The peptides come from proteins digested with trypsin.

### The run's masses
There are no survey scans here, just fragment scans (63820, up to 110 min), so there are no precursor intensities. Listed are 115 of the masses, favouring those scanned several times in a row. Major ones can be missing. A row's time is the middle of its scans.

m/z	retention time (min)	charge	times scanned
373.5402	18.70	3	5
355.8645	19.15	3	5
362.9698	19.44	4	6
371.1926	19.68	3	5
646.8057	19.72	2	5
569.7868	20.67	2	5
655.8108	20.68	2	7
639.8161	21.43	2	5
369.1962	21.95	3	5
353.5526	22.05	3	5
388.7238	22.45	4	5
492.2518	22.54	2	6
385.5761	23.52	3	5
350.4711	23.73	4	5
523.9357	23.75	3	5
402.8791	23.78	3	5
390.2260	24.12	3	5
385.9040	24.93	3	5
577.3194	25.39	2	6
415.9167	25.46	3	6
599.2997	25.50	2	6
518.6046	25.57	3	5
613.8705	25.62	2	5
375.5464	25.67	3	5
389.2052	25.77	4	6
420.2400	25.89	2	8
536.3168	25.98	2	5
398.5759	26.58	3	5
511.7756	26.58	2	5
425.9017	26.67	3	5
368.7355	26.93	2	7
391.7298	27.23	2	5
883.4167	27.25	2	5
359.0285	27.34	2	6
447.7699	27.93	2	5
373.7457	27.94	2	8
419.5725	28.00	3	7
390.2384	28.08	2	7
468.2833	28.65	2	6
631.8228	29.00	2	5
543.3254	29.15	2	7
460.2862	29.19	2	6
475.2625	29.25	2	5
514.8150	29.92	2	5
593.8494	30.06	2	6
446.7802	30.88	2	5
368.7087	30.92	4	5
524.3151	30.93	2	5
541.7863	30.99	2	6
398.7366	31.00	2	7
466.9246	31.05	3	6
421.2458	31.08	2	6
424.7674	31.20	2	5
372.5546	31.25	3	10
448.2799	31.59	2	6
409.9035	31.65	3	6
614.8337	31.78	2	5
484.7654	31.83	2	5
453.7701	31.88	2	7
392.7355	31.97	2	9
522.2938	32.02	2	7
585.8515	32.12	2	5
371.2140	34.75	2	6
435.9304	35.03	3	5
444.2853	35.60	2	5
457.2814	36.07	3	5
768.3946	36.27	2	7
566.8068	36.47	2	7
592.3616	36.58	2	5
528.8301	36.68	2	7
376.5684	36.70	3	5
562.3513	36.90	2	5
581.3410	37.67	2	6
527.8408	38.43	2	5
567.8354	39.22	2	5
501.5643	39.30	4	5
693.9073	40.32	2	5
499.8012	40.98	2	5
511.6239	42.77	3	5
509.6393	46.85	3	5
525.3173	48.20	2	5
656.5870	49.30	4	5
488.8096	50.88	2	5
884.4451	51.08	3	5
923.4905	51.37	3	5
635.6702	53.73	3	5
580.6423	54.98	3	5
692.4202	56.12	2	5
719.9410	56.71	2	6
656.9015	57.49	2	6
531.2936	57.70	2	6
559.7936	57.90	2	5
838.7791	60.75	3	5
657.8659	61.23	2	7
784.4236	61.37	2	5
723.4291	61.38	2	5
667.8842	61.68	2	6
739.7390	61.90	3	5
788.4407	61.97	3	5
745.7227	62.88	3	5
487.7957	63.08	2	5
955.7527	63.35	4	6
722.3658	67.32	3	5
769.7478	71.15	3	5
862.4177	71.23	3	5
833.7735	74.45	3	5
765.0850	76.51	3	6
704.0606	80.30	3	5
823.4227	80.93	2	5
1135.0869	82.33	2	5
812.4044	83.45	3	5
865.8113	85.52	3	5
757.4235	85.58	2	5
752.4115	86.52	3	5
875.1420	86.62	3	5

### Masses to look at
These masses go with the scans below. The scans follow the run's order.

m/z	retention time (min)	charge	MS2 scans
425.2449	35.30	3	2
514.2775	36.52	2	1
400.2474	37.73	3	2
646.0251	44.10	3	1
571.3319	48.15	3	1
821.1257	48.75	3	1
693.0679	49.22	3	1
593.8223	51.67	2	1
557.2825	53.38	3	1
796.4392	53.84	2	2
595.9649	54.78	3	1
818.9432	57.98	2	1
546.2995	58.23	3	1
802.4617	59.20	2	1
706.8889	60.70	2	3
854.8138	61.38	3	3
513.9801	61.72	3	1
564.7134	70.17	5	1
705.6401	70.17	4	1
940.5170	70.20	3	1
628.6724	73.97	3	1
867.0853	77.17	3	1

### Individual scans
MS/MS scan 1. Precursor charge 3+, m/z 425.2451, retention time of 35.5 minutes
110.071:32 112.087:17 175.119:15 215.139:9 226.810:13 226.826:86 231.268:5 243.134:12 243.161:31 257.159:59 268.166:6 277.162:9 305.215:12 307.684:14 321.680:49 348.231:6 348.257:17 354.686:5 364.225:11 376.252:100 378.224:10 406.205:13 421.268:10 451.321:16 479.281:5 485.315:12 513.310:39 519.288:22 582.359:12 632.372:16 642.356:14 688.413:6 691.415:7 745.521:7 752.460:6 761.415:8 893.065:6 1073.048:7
Possible identities:
1) (+304.21)-AHEIGVSTR: 95%
Marked peaks: [(110.071, "imm. H"), (112.087, "imm. R-NH3"), (175.119, "y1"), (215.139, "int. EI-CO"), (243.134, "int. EI"), (257.159, "b2 2+"), (305.215, "whole tag"), (307.684, "y6-H2O 2+"), (321.680, "b3 2+"), (348.257, "a1"), (376.252, "b1"), (378.224, "b4 2+"), (485.315, "a2"), (513.310, "b2"), (519.288, "y5"), (632.372, "y6"), (642.356, "b3"), (761.415, "y7")]

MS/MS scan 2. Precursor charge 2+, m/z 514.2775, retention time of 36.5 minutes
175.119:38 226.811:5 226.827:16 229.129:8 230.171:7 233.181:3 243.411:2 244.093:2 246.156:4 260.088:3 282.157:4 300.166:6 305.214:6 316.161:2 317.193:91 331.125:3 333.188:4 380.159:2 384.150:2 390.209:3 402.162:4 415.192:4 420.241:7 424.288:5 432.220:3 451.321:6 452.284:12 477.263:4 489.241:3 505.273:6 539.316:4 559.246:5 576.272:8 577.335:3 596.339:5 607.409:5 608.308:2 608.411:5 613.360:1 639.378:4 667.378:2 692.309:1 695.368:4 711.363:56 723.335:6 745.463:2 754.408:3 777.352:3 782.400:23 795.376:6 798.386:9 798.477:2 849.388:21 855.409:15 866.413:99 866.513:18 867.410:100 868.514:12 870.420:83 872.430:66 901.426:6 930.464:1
Possible identities:
1) (+304.21)-FSGDAAR: 99%
Marked peaks: [(175.119, "y1"), (229.129, "y2-NH3"), (244.093, "int. GDA"), (246.156, "y2"), (260.088, "int. SGD"), (300.166, "y3-NH3"), (305.214, "whole tag"), (317.193, "y3"), (331.125, "int. SGDA"), (415.192, "y4-NH3"), (424.288, "a1"), (432.220, "y4"), (452.284, "b1"), (489.241, "y5"), (505.273, "parent-H2O 2+"), (539.316, "b2"), (559.246, "y6-NH3"), (576.272, "y6"), (596.339, "b3"), (711.363, "b4"), (754.408, "a5"), (782.400, "b5")]

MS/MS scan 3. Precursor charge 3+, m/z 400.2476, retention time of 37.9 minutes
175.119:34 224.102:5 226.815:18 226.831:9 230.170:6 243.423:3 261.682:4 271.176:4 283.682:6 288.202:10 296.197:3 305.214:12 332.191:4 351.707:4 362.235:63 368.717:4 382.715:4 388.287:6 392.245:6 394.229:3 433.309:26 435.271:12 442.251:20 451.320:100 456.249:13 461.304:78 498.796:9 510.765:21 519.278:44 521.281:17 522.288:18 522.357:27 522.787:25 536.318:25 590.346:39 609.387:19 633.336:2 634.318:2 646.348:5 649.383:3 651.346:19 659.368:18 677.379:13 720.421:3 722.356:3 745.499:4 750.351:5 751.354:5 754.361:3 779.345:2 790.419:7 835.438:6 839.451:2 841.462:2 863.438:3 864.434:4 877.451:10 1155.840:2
Possible identities: not identified

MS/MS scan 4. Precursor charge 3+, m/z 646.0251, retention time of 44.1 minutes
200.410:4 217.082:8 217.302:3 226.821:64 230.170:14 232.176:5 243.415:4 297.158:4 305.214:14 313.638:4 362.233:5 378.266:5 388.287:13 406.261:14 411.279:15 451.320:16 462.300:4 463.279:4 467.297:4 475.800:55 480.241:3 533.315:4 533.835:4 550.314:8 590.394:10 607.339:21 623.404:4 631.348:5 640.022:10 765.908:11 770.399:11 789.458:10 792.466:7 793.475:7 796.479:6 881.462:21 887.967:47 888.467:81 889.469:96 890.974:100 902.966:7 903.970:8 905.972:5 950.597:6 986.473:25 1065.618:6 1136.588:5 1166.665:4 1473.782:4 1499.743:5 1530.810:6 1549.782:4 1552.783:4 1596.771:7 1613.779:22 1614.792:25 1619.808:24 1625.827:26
Possible identities:
1) (+304.21)-TGSGYTDETLK(+304.21)R: 99%
Marked peaks: [(305.214, "whole tag"), (378.266, "a1"), (406.261, "b1"), (411.279, "y4 2+"), (463.279, "b2"), (475.800, "y5 2+"), (533.315, "y6 2+"), (550.314, "b3"), (590.394, "y2-NH3"), (607.339, "b4"), (640.022, "parent-H2O 3+"), (765.908, "y11 2+"), (770.399, "b5"), (950.597, "y5"), (986.473, "b7"), (1065.618, "y6"), (1166.665, "y7"), (1473.782, "y10"), (1530.810, "y11")]

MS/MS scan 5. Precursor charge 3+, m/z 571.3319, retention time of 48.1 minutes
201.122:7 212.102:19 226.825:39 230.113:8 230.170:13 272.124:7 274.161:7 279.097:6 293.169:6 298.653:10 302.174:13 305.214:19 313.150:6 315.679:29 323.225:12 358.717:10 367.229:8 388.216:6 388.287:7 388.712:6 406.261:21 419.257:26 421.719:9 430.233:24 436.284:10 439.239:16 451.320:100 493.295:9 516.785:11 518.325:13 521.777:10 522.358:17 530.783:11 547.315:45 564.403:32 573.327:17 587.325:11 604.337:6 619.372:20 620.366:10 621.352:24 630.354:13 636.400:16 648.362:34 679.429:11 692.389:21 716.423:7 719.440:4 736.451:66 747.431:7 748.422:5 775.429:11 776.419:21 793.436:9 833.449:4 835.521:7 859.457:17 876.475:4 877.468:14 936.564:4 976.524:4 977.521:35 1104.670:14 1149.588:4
Possible identities:
1) (+304.21)-NQTQTVGDIK(+304.21): 99%
Marked peaks: [(201.122, "int. TV"), (212.102, "int. QT-H2O"), (230.113, "int. QT"), (272.124, "int. VGD"), (305.214, "whole tag"), (419.257, "b1"), (451.320, "y1"), (547.315, "b2"), (564.403, "y2"), (620.366, "a3"), (630.354, "b3-H2O"), (648.362, "b3"), (679.429, "y3"), (736.451, "y4"), (748.422, "a4"), (776.419, "b4"), (835.521, "y5"), (859.457, "b5-H2O"), (877.468, "b5"), (936.564, "y6")]

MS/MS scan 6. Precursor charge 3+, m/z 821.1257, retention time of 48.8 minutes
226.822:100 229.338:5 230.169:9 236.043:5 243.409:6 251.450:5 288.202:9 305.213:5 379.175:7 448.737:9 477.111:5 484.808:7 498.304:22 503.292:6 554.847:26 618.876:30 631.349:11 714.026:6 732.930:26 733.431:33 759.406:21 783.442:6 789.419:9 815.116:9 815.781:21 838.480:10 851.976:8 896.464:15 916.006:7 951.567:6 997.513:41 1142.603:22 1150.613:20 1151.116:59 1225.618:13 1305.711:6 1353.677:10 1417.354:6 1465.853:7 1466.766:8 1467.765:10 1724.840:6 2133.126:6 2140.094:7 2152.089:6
Possible identities:
1) (+304.21)-K(+304.21)EEIQLDTHQQSQLR: 99%
Marked peaks: [(288.202, "y2"), (305.213, "whole tag"), (448.737, "y7 2+"), (498.304, "b3 2+"), (503.292, "y4"), (554.847, "b4 2+"), (618.876, "b5 2+"), (631.349, "y5"), (732.930, "b7 2+"), (733.431, "b7 2+ iso1"), (759.406, "y6"), (783.442, "b8 2+"), (815.116, "parent-H2O 3+"), (851.976, "b9 2+"), (896.464, "y7"), (916.006, "b10 2+"), (997.513, "y8"), (1225.618, "y10"), (1353.677, "y11"), (1466.766, "y12"), (1467.765, "y12 iso1"), (1724.840, "y14")]

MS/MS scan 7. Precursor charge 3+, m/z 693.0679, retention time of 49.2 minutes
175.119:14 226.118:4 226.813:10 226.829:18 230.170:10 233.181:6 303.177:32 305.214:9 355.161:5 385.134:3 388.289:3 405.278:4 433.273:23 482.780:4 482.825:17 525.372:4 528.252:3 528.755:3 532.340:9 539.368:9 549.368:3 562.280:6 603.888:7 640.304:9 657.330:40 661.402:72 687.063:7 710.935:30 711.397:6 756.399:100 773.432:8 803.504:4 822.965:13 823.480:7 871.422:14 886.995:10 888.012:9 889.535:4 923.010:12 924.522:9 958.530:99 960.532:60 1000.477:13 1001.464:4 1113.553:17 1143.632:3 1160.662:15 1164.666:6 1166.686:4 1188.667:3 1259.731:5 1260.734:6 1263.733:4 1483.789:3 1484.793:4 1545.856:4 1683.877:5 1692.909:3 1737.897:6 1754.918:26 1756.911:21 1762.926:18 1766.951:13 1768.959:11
Possible identities:
1) (+304.21)-QVK(+304.21)IEDVPQEQR: 99%
Marked peaks: [(175.119, "y1"), (226.118, "int. PQ"), (303.177, "y2"), (305.214, "whole tag"), (355.161, "int. PQE"), (405.278, "a1"), (433.273, "b1"), (482.825, "b3 2+"), (532.340, "b2"), (539.368, "b4 2+"), (603.888, "b5 2+"), (640.304, "y5-NH3"), (657.330, "y5"), (661.402, "b6 2+"), (687.063, "parent-H2O 3+"), (710.935, "b7 2+"), (756.399, "y6"), (773.432, "y10 2+"), (822.965, "y11 2+"), (871.422, "y7"), (888.012, "b10 2+"), (1000.477, "y8"), (1113.553, "y9"), (1545.856, "y10")]

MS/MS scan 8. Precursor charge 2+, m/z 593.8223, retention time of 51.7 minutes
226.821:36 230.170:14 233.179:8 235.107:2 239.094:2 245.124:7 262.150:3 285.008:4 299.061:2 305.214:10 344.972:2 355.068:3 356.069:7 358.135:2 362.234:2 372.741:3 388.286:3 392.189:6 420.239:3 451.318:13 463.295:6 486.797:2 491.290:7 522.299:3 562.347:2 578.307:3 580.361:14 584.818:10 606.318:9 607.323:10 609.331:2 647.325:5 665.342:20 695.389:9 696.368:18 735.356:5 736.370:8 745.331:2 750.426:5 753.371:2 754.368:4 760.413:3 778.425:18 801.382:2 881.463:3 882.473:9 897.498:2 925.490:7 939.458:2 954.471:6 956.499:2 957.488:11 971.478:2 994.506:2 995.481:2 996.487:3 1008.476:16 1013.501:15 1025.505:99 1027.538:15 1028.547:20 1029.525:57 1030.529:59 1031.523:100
Possible identities:
1) (+304.21)-GESSLFSR: 99%
Marked peaks: [(245.124, "y2-NH3"), (262.150, "y2"), (305.214, "whole tag"), (362.234, "b1"), (392.189, "y3-NH3"), (522.299, "y4"), (578.307, "b3"), (584.818, "parent-H2O 2+"), (609.331, "y5"), (647.325, "b4-H2O"), (665.342, "b4"), (696.368, "y6"), (750.426, "a5"), (760.413, "b5-H2O"), (778.425, "b5"), (897.498, "a6"), (925.490, "b6"), (994.506, "b7-H2O")]

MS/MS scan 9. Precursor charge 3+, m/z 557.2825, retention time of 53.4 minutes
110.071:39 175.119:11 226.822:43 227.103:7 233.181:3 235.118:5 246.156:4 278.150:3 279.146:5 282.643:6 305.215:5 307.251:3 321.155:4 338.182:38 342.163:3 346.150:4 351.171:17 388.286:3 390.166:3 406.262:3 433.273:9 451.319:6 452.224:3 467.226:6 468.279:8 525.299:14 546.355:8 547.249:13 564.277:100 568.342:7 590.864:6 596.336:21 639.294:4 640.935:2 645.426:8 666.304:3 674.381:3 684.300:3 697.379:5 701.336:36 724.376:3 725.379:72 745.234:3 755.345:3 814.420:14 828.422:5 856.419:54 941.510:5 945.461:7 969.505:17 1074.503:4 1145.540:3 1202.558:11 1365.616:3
Possible identities:
1) (+304.21)-YGAEMIHPEYR: 99%
Marked peaks: [(110.071, "imm. H"), (175.119, "y1"), (227.103, "int. PE"), (235.118, "int. HP"), (282.643, "y4 2+"), (305.215, "whole tag"), (321.155, "y2-NH3"), (338.182, "y2"), (342.163, "y5-H2O 2+"), (351.171, "y5 2+"), (390.166, "int. PEY"), (467.226, "y3"), (468.279, "b1"), (525.299, "b2"), (547.249, "y4-NH3"), (564.277, "y4"), (568.342, "a3"), (596.336, "b3"), (697.379, "a4"), (701.336, "y5"), (725.379, "b4"), (814.420, "y6"), (828.422, "a5"), (856.419, "b5"), (941.510, "a6"), (945.461, "y7"), (969.505, "b6"), (1074.503, "y8"), (1145.540, "y9"), (1202.558, "y10")]

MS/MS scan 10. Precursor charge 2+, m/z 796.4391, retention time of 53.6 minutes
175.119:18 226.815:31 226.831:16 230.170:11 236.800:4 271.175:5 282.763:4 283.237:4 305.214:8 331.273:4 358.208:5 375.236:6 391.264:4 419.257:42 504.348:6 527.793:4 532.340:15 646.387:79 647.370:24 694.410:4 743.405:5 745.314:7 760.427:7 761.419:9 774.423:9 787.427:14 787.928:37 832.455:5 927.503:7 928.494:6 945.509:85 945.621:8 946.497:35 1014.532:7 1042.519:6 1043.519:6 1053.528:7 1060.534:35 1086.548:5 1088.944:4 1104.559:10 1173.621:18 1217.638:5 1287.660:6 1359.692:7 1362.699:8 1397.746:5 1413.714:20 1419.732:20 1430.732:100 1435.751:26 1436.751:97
Possible identities:
1) (+304.21)-NLN(+0.98)GQNGTISLR: 99%
Marked peaks: [(175.119, "y1"), (271.175, "y2-NH3"), (305.214, "whole tag"), (358.208, "y3-NH3"), (375.236, "y3"), (391.264, "a1"), (419.257, "b1"), (504.348, "a2"), (532.340, "b2"), (646.387, "y6"), (647.370, "b3"), (743.405, "y7-NH3"), (760.427, "y7"), (787.427, "parent-H2O 2+"), (787.928, "parent-NH3 2+"), (832.455, "b5"), (927.503, "y9-H2O"), (945.509, "y9"), (946.497, "b6"), (1042.519, "y10-H2O"), (1043.519, "y10-NH3"), (1060.534, "y10"), (1086.548, "b8-H2O"), (1104.559, "b8"), (1173.621, "y11"), (1217.638, "b9"), (1287.660, "b10-NH3")]

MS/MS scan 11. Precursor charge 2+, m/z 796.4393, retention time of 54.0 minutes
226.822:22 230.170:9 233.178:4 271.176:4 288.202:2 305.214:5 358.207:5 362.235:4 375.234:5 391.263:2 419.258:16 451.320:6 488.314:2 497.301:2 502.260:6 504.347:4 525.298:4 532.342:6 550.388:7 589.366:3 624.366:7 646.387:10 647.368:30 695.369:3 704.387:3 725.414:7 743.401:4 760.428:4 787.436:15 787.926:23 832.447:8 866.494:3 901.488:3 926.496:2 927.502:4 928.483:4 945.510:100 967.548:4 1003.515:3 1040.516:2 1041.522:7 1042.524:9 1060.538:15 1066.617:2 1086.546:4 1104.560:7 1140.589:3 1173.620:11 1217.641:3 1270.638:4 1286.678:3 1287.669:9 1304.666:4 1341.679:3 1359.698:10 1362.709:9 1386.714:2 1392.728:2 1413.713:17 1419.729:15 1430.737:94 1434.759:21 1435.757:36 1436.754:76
The same precursor as scan 10 and at about the same time. The peaks in common include that scan's b8, b9, y3, y6, y7, y9, y10 and y11.
Possible identities:
1) (+304.21)-NLN(+0.98)GQNGTISLR: 99%
Marked peaks: [(271.176, "y2-NH3"), (288.202, "y2"), (305.214, "whole tag"), (358.207, "y3-NH3"), (375.234, "y3"), (391.263, "a1"), (419.258, "b1"), (488.314, "y4"), (504.347, "a2"), (532.342, "b2"), (589.366, "y5"), (646.387, "y6"), (647.368, "b3"), (704.387, "b4"), (743.401, "y7-NH3"), (760.428, "y7"), (787.436, "parent-H2O 2+"), (787.926, "parent-NH3 2+"), (832.447, "b5"), (927.502, "y9-H2O"), (928.483, "b6-H2O"), (945.510, "y9"), (1003.515, "b7"), (1042.524, "y10-H2O"), (1060.538, "y10"), (1086.546, "b8-H2O"), (1104.560, "b8"), (1173.620, "y11"), (1217.641, "b9"), (1304.666, "b10")]

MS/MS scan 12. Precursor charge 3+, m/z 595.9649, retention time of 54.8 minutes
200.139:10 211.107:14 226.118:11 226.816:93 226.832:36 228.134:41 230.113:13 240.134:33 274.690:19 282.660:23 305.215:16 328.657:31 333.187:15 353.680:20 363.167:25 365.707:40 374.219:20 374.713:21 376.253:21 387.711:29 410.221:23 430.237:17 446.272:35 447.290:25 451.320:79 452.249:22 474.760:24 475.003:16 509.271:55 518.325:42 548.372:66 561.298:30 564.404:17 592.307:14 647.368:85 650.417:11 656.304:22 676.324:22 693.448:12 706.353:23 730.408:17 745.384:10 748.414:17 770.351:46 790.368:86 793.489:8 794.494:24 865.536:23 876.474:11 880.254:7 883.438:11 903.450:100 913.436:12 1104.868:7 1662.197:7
Possible identities:
1) (+304.21)-M(+15.99)GM(+15.99)NIINDDITGR: 99%
Marked peaks: [(305.215, "whole tag"), (333.187, "y3"), (446.272, "y4"), (452.249, "b1"), (509.271, "b2"), (561.298, "y5"), (592.307, "b3-CH4SO"), (656.304, "b3"), (676.324, "y6"), (706.353, "b4-CH4SO"), (770.351, "b4"), (790.368, "y7"), (883.438, "b5"), (903.450, "y8")]
Probably mixed in: (+304.21)-AAAETQAATAASVAPAAAPK(+304.21), 4+, precursor 594.84. Ions: b2 447.290, y1 451.320, b3 518.325, y2 548.372, b4 647.368, b5 748.414, b6 876.474

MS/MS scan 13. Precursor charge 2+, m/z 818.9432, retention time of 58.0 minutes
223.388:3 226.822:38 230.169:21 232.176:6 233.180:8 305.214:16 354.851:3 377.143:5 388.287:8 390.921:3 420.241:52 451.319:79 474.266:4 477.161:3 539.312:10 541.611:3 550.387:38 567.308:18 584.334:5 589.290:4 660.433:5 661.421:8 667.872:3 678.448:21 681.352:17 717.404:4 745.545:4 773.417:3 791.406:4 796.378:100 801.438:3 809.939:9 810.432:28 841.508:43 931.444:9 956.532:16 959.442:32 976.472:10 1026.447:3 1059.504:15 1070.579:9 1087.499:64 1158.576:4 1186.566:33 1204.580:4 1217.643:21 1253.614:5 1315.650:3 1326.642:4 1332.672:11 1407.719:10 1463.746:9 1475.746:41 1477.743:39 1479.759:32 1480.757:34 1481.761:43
Possible identities:
1) (+304.21)-DFNDYQVK(+304.21): 99%
Marked peaks: [(305.214, "whole tag"), (377.143, "int. FND"), (420.241, "b1"), (451.319, "y1"), (539.312, "a2"), (550.387, "y2"), (567.308, "b2"), (660.433, "y3-H2O"), (661.421, "y3-NH3"), (678.448, "y3"), (681.352, "b3"), (796.378, "b4"), (809.939, "parent-H2O 2+"), (810.432, "parent-NH3 2+"), (841.508, "y4"), (931.444, "a5"), (956.532, "y5"), (959.442, "b5"), (1059.504, "a6"), (1070.579, "y6"), (1087.499, "b6"), (1158.576, "a7"), (1186.566, "b7"), (1217.643, "y7")]

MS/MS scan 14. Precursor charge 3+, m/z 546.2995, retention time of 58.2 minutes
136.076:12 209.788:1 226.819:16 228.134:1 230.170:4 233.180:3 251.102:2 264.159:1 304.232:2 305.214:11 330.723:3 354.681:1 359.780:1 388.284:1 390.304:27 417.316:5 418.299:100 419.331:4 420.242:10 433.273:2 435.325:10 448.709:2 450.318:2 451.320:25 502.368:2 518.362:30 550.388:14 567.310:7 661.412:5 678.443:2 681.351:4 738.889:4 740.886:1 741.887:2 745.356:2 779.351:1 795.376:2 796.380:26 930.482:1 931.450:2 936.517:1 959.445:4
The same neutral mass as scan 13, at another charge and at about the same time. Recurring here: that scan's b1, b2, b3, b4, b5, y1, y2 and y3.
Possible identities:
1) (+304.21)-DFNDYQVK(+304.21): 99%
Marked peaks: [(136.076, "imm. Y"), (305.214, "whole tag"), (420.242, "b1"), (451.320, "y1"), (550.388, "y2"), (567.310, "b2"), (678.443, "y3"), (681.351, "b3"), (779.351, "b4-NH3"), (796.380, "b4"), (931.450, "a5"), (959.445, "b5")]

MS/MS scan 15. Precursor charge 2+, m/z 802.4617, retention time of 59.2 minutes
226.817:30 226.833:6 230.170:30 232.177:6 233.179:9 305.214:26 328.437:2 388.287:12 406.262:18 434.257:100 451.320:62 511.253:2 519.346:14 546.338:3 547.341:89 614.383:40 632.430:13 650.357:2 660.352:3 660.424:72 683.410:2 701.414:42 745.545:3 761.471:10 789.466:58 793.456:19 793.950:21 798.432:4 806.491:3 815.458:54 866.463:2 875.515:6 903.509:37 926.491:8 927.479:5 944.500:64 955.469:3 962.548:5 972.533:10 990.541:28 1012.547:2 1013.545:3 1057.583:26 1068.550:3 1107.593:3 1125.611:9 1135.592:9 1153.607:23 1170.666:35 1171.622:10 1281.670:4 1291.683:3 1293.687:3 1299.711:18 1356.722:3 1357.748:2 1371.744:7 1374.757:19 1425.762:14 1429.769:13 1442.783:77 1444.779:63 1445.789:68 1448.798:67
Possible identities:
1) (+304.21)-ELIENSYK(+304.21): 99%
Marked peaks: [(305.214, "whole tag"), (406.262, "a1"), (434.257, "b1"), (451.320, "y1"), (519.346, "a2"), (547.341, "b2"), (614.383, "y2"), (632.430, "a3"), (660.424, "b3"), (683.410, "y3-H2O"), (701.414, "y3"), (761.471, "a4"), (789.466, "b4"), (793.456, "parent-H2O 2+"), (793.950, "parent-NH3 2+"), (798.432, "y4-NH3"), (815.458, "y4"), (875.515, "a5"), (903.509, "b5"), (926.491, "y5-H2O"), (927.479, "y5-NH3"), (944.500, "y5"), (962.548, "a6"), (972.533, "b6-H2O"), (990.541, "b6"), (1057.583, "y6"), (1125.611, "a7"), (1135.592, "b7-H2O"), (1153.607, "b7"), (1170.666, "y7")]

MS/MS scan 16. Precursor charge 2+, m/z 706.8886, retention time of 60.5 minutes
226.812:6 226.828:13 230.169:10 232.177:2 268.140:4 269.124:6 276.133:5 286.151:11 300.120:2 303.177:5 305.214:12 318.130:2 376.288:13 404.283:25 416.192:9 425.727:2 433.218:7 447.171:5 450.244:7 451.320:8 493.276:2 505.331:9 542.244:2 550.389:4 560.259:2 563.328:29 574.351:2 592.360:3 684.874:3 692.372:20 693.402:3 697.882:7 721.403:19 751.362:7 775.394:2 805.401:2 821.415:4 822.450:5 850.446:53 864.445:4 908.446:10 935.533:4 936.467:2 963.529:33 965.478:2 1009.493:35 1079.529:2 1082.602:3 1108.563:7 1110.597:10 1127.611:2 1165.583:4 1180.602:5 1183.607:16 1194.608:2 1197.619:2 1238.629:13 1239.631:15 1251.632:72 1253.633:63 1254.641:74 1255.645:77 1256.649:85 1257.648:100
Possible identities:
1) (+304.21)-VTSEELFQR: 99%
Marked peaks: [(286.151, "y2-NH3"), (300.120, "int. TSE-H2O"), (303.177, "y2"), (305.214, "whole tag"), (318.130, "int. TSE"), (376.288, "a1"), (404.283, "b1"), (433.218, "y3-NH3"), (447.171, "int. TSEE"), (450.244, "y3"), (505.331, "b2"), (563.328, "y4"), (574.351, "b3-H2O"), (592.360, "b3"), (692.372, "y5"), (697.882, "parent-H2O 2+"), (721.403, "b4"), (821.415, "y6"), (822.450, "a5"), (850.446, "b5"), (908.446, "y7"), (935.533, "a6"), (963.529, "b6"), (1009.493, "y8"), (1082.602, "a7"), (1110.597, "b7")]

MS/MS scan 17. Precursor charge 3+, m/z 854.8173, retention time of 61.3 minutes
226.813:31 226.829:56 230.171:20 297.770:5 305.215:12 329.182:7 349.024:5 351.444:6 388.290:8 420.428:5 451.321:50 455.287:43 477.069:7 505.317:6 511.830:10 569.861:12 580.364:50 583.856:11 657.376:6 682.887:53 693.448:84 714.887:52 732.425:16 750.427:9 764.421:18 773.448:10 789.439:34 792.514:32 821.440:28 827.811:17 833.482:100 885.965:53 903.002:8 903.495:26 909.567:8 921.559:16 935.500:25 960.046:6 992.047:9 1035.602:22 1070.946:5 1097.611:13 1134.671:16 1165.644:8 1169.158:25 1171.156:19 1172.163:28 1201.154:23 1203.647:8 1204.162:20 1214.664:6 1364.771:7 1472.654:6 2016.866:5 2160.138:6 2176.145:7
Possible identities:
1) (+304.21)-GK(+304.21)DLGSM(+15.99)DVNEVIEK(+304.21): 99%
Marked peaks: [(305.215, "whole tag"), (451.321, "y1"), (455.287, "b3 2+"), (511.830, "b4 2+"), (580.364, "y2"), (583.856, "b6 2+"), (657.376, "b7 2+"), (693.448, "y3"), (714.887, "b8 2+"), (764.421, "b9 2+"), (792.514, "y4"), (821.440, "b10 2+"), (833.482, "parent-CH4SO 3+"), (885.965, "b11 2+"), (909.567, "b3"), (921.559, "y5"), (935.500, "b12 2+"), (992.047, "b13 2+"), (1035.602, "y6"), (1134.671, "y7"), (1364.771, "b8-CH4SO")]

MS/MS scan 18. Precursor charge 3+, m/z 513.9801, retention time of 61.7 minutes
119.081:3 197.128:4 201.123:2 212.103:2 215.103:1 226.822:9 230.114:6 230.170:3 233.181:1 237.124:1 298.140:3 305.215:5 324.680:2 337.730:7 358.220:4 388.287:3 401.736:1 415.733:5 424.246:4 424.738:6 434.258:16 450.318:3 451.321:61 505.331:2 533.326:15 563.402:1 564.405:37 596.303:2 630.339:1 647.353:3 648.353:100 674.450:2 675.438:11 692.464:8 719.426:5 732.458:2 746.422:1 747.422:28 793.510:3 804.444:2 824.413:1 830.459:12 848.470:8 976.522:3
Possible identities:
1) (+304.21)-EVDVTQLK(+304.21): 99%
Marked peaks: [(201.123, "int. VT"), (212.103, "int. TQ-H2O"), (215.103, "int. VD"), (230.114, "int. TQ"), (305.215, "whole tag"), (434.258, "b1"), (451.321, "y1"), (505.331, "a2"), (533.326, "b2"), (564.405, "y2"), (630.339, "b3-H2O"), (648.353, "b3"), (674.450, "y3-H2O"), (675.438, "y3-NH3"), (692.464, "y3"), (719.426, "a4"), (747.422, "b4"), (793.510, "y4"), (830.459, "b5-H2O"), (848.470, "b5"), (976.522, "b6")]

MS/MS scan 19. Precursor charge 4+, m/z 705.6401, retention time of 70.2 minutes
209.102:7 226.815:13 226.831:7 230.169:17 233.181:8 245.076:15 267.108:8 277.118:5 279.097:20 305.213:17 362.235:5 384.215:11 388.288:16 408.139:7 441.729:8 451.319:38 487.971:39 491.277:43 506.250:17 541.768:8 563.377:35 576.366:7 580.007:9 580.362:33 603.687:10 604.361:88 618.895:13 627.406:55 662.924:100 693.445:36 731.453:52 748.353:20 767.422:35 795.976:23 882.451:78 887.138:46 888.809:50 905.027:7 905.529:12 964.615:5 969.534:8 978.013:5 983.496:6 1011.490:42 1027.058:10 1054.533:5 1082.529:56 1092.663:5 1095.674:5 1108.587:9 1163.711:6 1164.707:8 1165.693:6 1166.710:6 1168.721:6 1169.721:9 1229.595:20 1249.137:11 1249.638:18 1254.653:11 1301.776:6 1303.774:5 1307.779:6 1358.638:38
Possible identities:
1) (+304.21)-GEIYDEAFEHAQK(+304.21)LEK(+304.21): 99%
Marked peaks: [(209.102, "int. HA"), (245.076, "int. DE"), (267.108, "int. EH"), (277.118, "int. FE"), (279.097, "int. YD"), (305.213, "whole tag"), (362.235, "b1"), (408.139, "int. YDE"), (451.319, "y1"), (487.971, "y7 3+"), (491.277, "b2"), (563.377, "y4 2+"), (576.366, "a3"), (580.007, "y9 3+"), (580.362, "y2"), (603.687, "y10 3+"), (604.361, "b3"), (618.895, "y5-NH3 2+"), (627.406, "y5 2+"), (662.924, "y6 2+"), (693.445, "y3"), (731.453, "y7 2+"), (748.353, "b10 2+"), (767.422, "b4"), (795.976, "y8 2+"), (882.451, "b5"), (905.027, "y10 2+"), (905.529, "y10 2+ iso1"), (983.496, "a6"), (1011.490, "b6"), (1027.058, "y12 2+"), (1054.533, "a7"), (1082.529, "b7"), (1108.587, "y13 2+"), (1229.595, "b8"), (1358.638, "b9")]

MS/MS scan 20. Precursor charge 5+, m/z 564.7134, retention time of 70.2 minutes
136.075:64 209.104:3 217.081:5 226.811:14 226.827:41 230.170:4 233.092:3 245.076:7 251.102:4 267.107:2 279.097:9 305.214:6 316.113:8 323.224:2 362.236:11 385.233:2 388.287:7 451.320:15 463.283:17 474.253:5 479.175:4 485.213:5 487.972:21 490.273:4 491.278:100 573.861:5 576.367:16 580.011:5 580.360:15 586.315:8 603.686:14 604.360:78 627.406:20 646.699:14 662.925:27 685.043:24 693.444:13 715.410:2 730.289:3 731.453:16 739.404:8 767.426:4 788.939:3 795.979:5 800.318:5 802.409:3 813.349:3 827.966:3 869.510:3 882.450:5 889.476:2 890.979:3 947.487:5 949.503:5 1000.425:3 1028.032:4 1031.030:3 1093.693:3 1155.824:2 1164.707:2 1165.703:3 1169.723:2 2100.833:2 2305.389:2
The same neutral mass as scan 19, in a different charge state and at about the same time. The peaks in common include scan 19's y3, y5 2+, y6 2+, y7 2+, y7 3+, y8 2+, y9 3+ and y10 3+.
Possible identities:
1) (+304.21)-GEIYDEAFEHAQK(+304.21)LEK(+304.21): 99%
Marked peaks: [(136.075, "imm. Y"), (209.104, "int. HA"), (217.081, "int. DE-CO"), (245.076, "int. DE"), (251.102, "int. YD-CO"), (267.107, "int. EH"), (279.097, "int. YD"), (305.214, "whole tag"), (316.113, "int. DEA"), (362.236, "b1"), (451.320, "y1"), (463.283, "a2"), (479.175, "int. YDEA"), (485.213, "int. AFEH"), (487.972, "y7 3+"), (491.278, "b2"), (576.367, "a3"), (580.011, "y9 3+"), (580.360, "y2"), (603.686, "y10 3+"), (604.360, "b3"), (627.406, "y5 2+"), (646.699, "y11 3+"), (662.925, "y6 2+"), (685.043, "y12 3+"), (693.444, "y3"), (731.453, "y7 2+"), (739.404, "y13 3+"), (767.426, "b4"), (795.979, "y8 2+"), (869.510, "y9 2+"), (882.450, "b5")]

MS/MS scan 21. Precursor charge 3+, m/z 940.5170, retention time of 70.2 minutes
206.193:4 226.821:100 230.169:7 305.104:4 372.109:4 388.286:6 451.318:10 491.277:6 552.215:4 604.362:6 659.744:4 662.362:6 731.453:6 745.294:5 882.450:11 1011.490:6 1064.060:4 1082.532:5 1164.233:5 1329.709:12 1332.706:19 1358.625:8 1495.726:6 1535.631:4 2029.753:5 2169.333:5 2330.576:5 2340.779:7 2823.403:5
Same neutral mass as scan 20, at another charge and at about the same time. The peaks in common include that scan's b2, b3, b5, y1 and y7 2+.
Possible identities:
1) (+304.21)-GEIYDEAFEHAQK(+304.21)LEK(+304.21): 99%
Marked peaks: [(451.318, "y1"), (491.277, "b2"), (604.362, "b3"), (731.453, "y7 2+"), (882.450, "b5"), (1011.490, "b6"), (1064.060, "b13 2+"), (1082.532, "b7"), (1358.625, "b9")]

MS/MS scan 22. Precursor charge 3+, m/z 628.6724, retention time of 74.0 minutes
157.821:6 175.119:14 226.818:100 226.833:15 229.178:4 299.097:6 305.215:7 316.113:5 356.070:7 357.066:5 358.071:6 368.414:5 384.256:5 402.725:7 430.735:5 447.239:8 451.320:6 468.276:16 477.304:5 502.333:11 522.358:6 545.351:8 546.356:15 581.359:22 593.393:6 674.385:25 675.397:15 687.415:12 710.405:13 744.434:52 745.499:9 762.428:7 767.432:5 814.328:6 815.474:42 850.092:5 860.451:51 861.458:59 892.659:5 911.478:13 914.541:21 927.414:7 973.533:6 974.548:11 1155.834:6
Possible identities:
1) (+304.21)-YLEGSGLDAGDTLIR: 99%
Marked peaks: [(175.119, "y1"), (305.215, "whole tag"), (384.256, "y3-NH3"), (430.735, "y8 2+"), (468.276, "b1"), (502.333, "y4"), (581.359, "b2"), (674.385, "y6"), (710.405, "b3"), (767.432, "b4"), (860.451, "y8"), (911.478, "b6"), (973.533, "y9")]

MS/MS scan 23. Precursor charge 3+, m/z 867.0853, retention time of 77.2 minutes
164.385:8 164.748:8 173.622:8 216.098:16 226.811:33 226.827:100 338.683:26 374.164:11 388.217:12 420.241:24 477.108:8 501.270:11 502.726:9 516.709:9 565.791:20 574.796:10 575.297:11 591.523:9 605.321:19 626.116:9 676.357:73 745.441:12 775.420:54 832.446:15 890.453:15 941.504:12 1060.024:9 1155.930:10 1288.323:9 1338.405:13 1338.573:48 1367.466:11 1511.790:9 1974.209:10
Possible identities: not identified

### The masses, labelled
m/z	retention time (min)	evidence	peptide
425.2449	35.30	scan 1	(+304.21)-AHEIGVSTR
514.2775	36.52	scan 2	(+304.21)-FSGDAAR
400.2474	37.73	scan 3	unassigned
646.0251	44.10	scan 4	(+304.21)-TGSGYTDETLK(+304.21)R
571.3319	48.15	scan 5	(+304.21)-NQTQTVGDIK(+304.21)
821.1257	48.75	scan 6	(+304.21)-K(+304.21)EEIQLDTHQQSQLR
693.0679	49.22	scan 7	(+304.21)-QVK(+304.21)IEDVPQEQR
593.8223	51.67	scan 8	(+304.21)-GESSLFSR
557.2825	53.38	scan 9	(+304.21)-YGAEMIHPEYR
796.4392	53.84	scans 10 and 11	(+304.21)-NLN(+0.98)GQNGTISLR
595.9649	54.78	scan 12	(+304.21)-M(+15.99)GM(+15.99)NIINDDITGR
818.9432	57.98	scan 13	(+304.21)-DFNDYQVK(+304.21)
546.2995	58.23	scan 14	(+304.21)-DFNDYQVK(+304.21)
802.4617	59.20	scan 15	(+304.21)-ELIENSYK(+304.21)
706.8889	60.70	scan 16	(+304.21)-VTSEELFQR
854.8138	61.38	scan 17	(+304.21)-GK(+304.21)DLGSM(+15.99)DVNEVIEK(+304.21)
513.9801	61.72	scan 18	(+304.21)-EVDVTQLK(+304.21)
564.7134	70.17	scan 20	(+304.21)-GEIYDEAFEHAQK(+304.21)LEK(+304.21)
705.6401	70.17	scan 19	(+304.21)-GEIYDEAFEHAQK(+304.21)LEK(+304.21)
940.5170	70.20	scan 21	(+304.21)-GEIYDEAFEHAQK(+304.21)LEK(+304.21)
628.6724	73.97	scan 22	(+304.21)-YLEGSGLDAGDTLIR
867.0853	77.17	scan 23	unassigned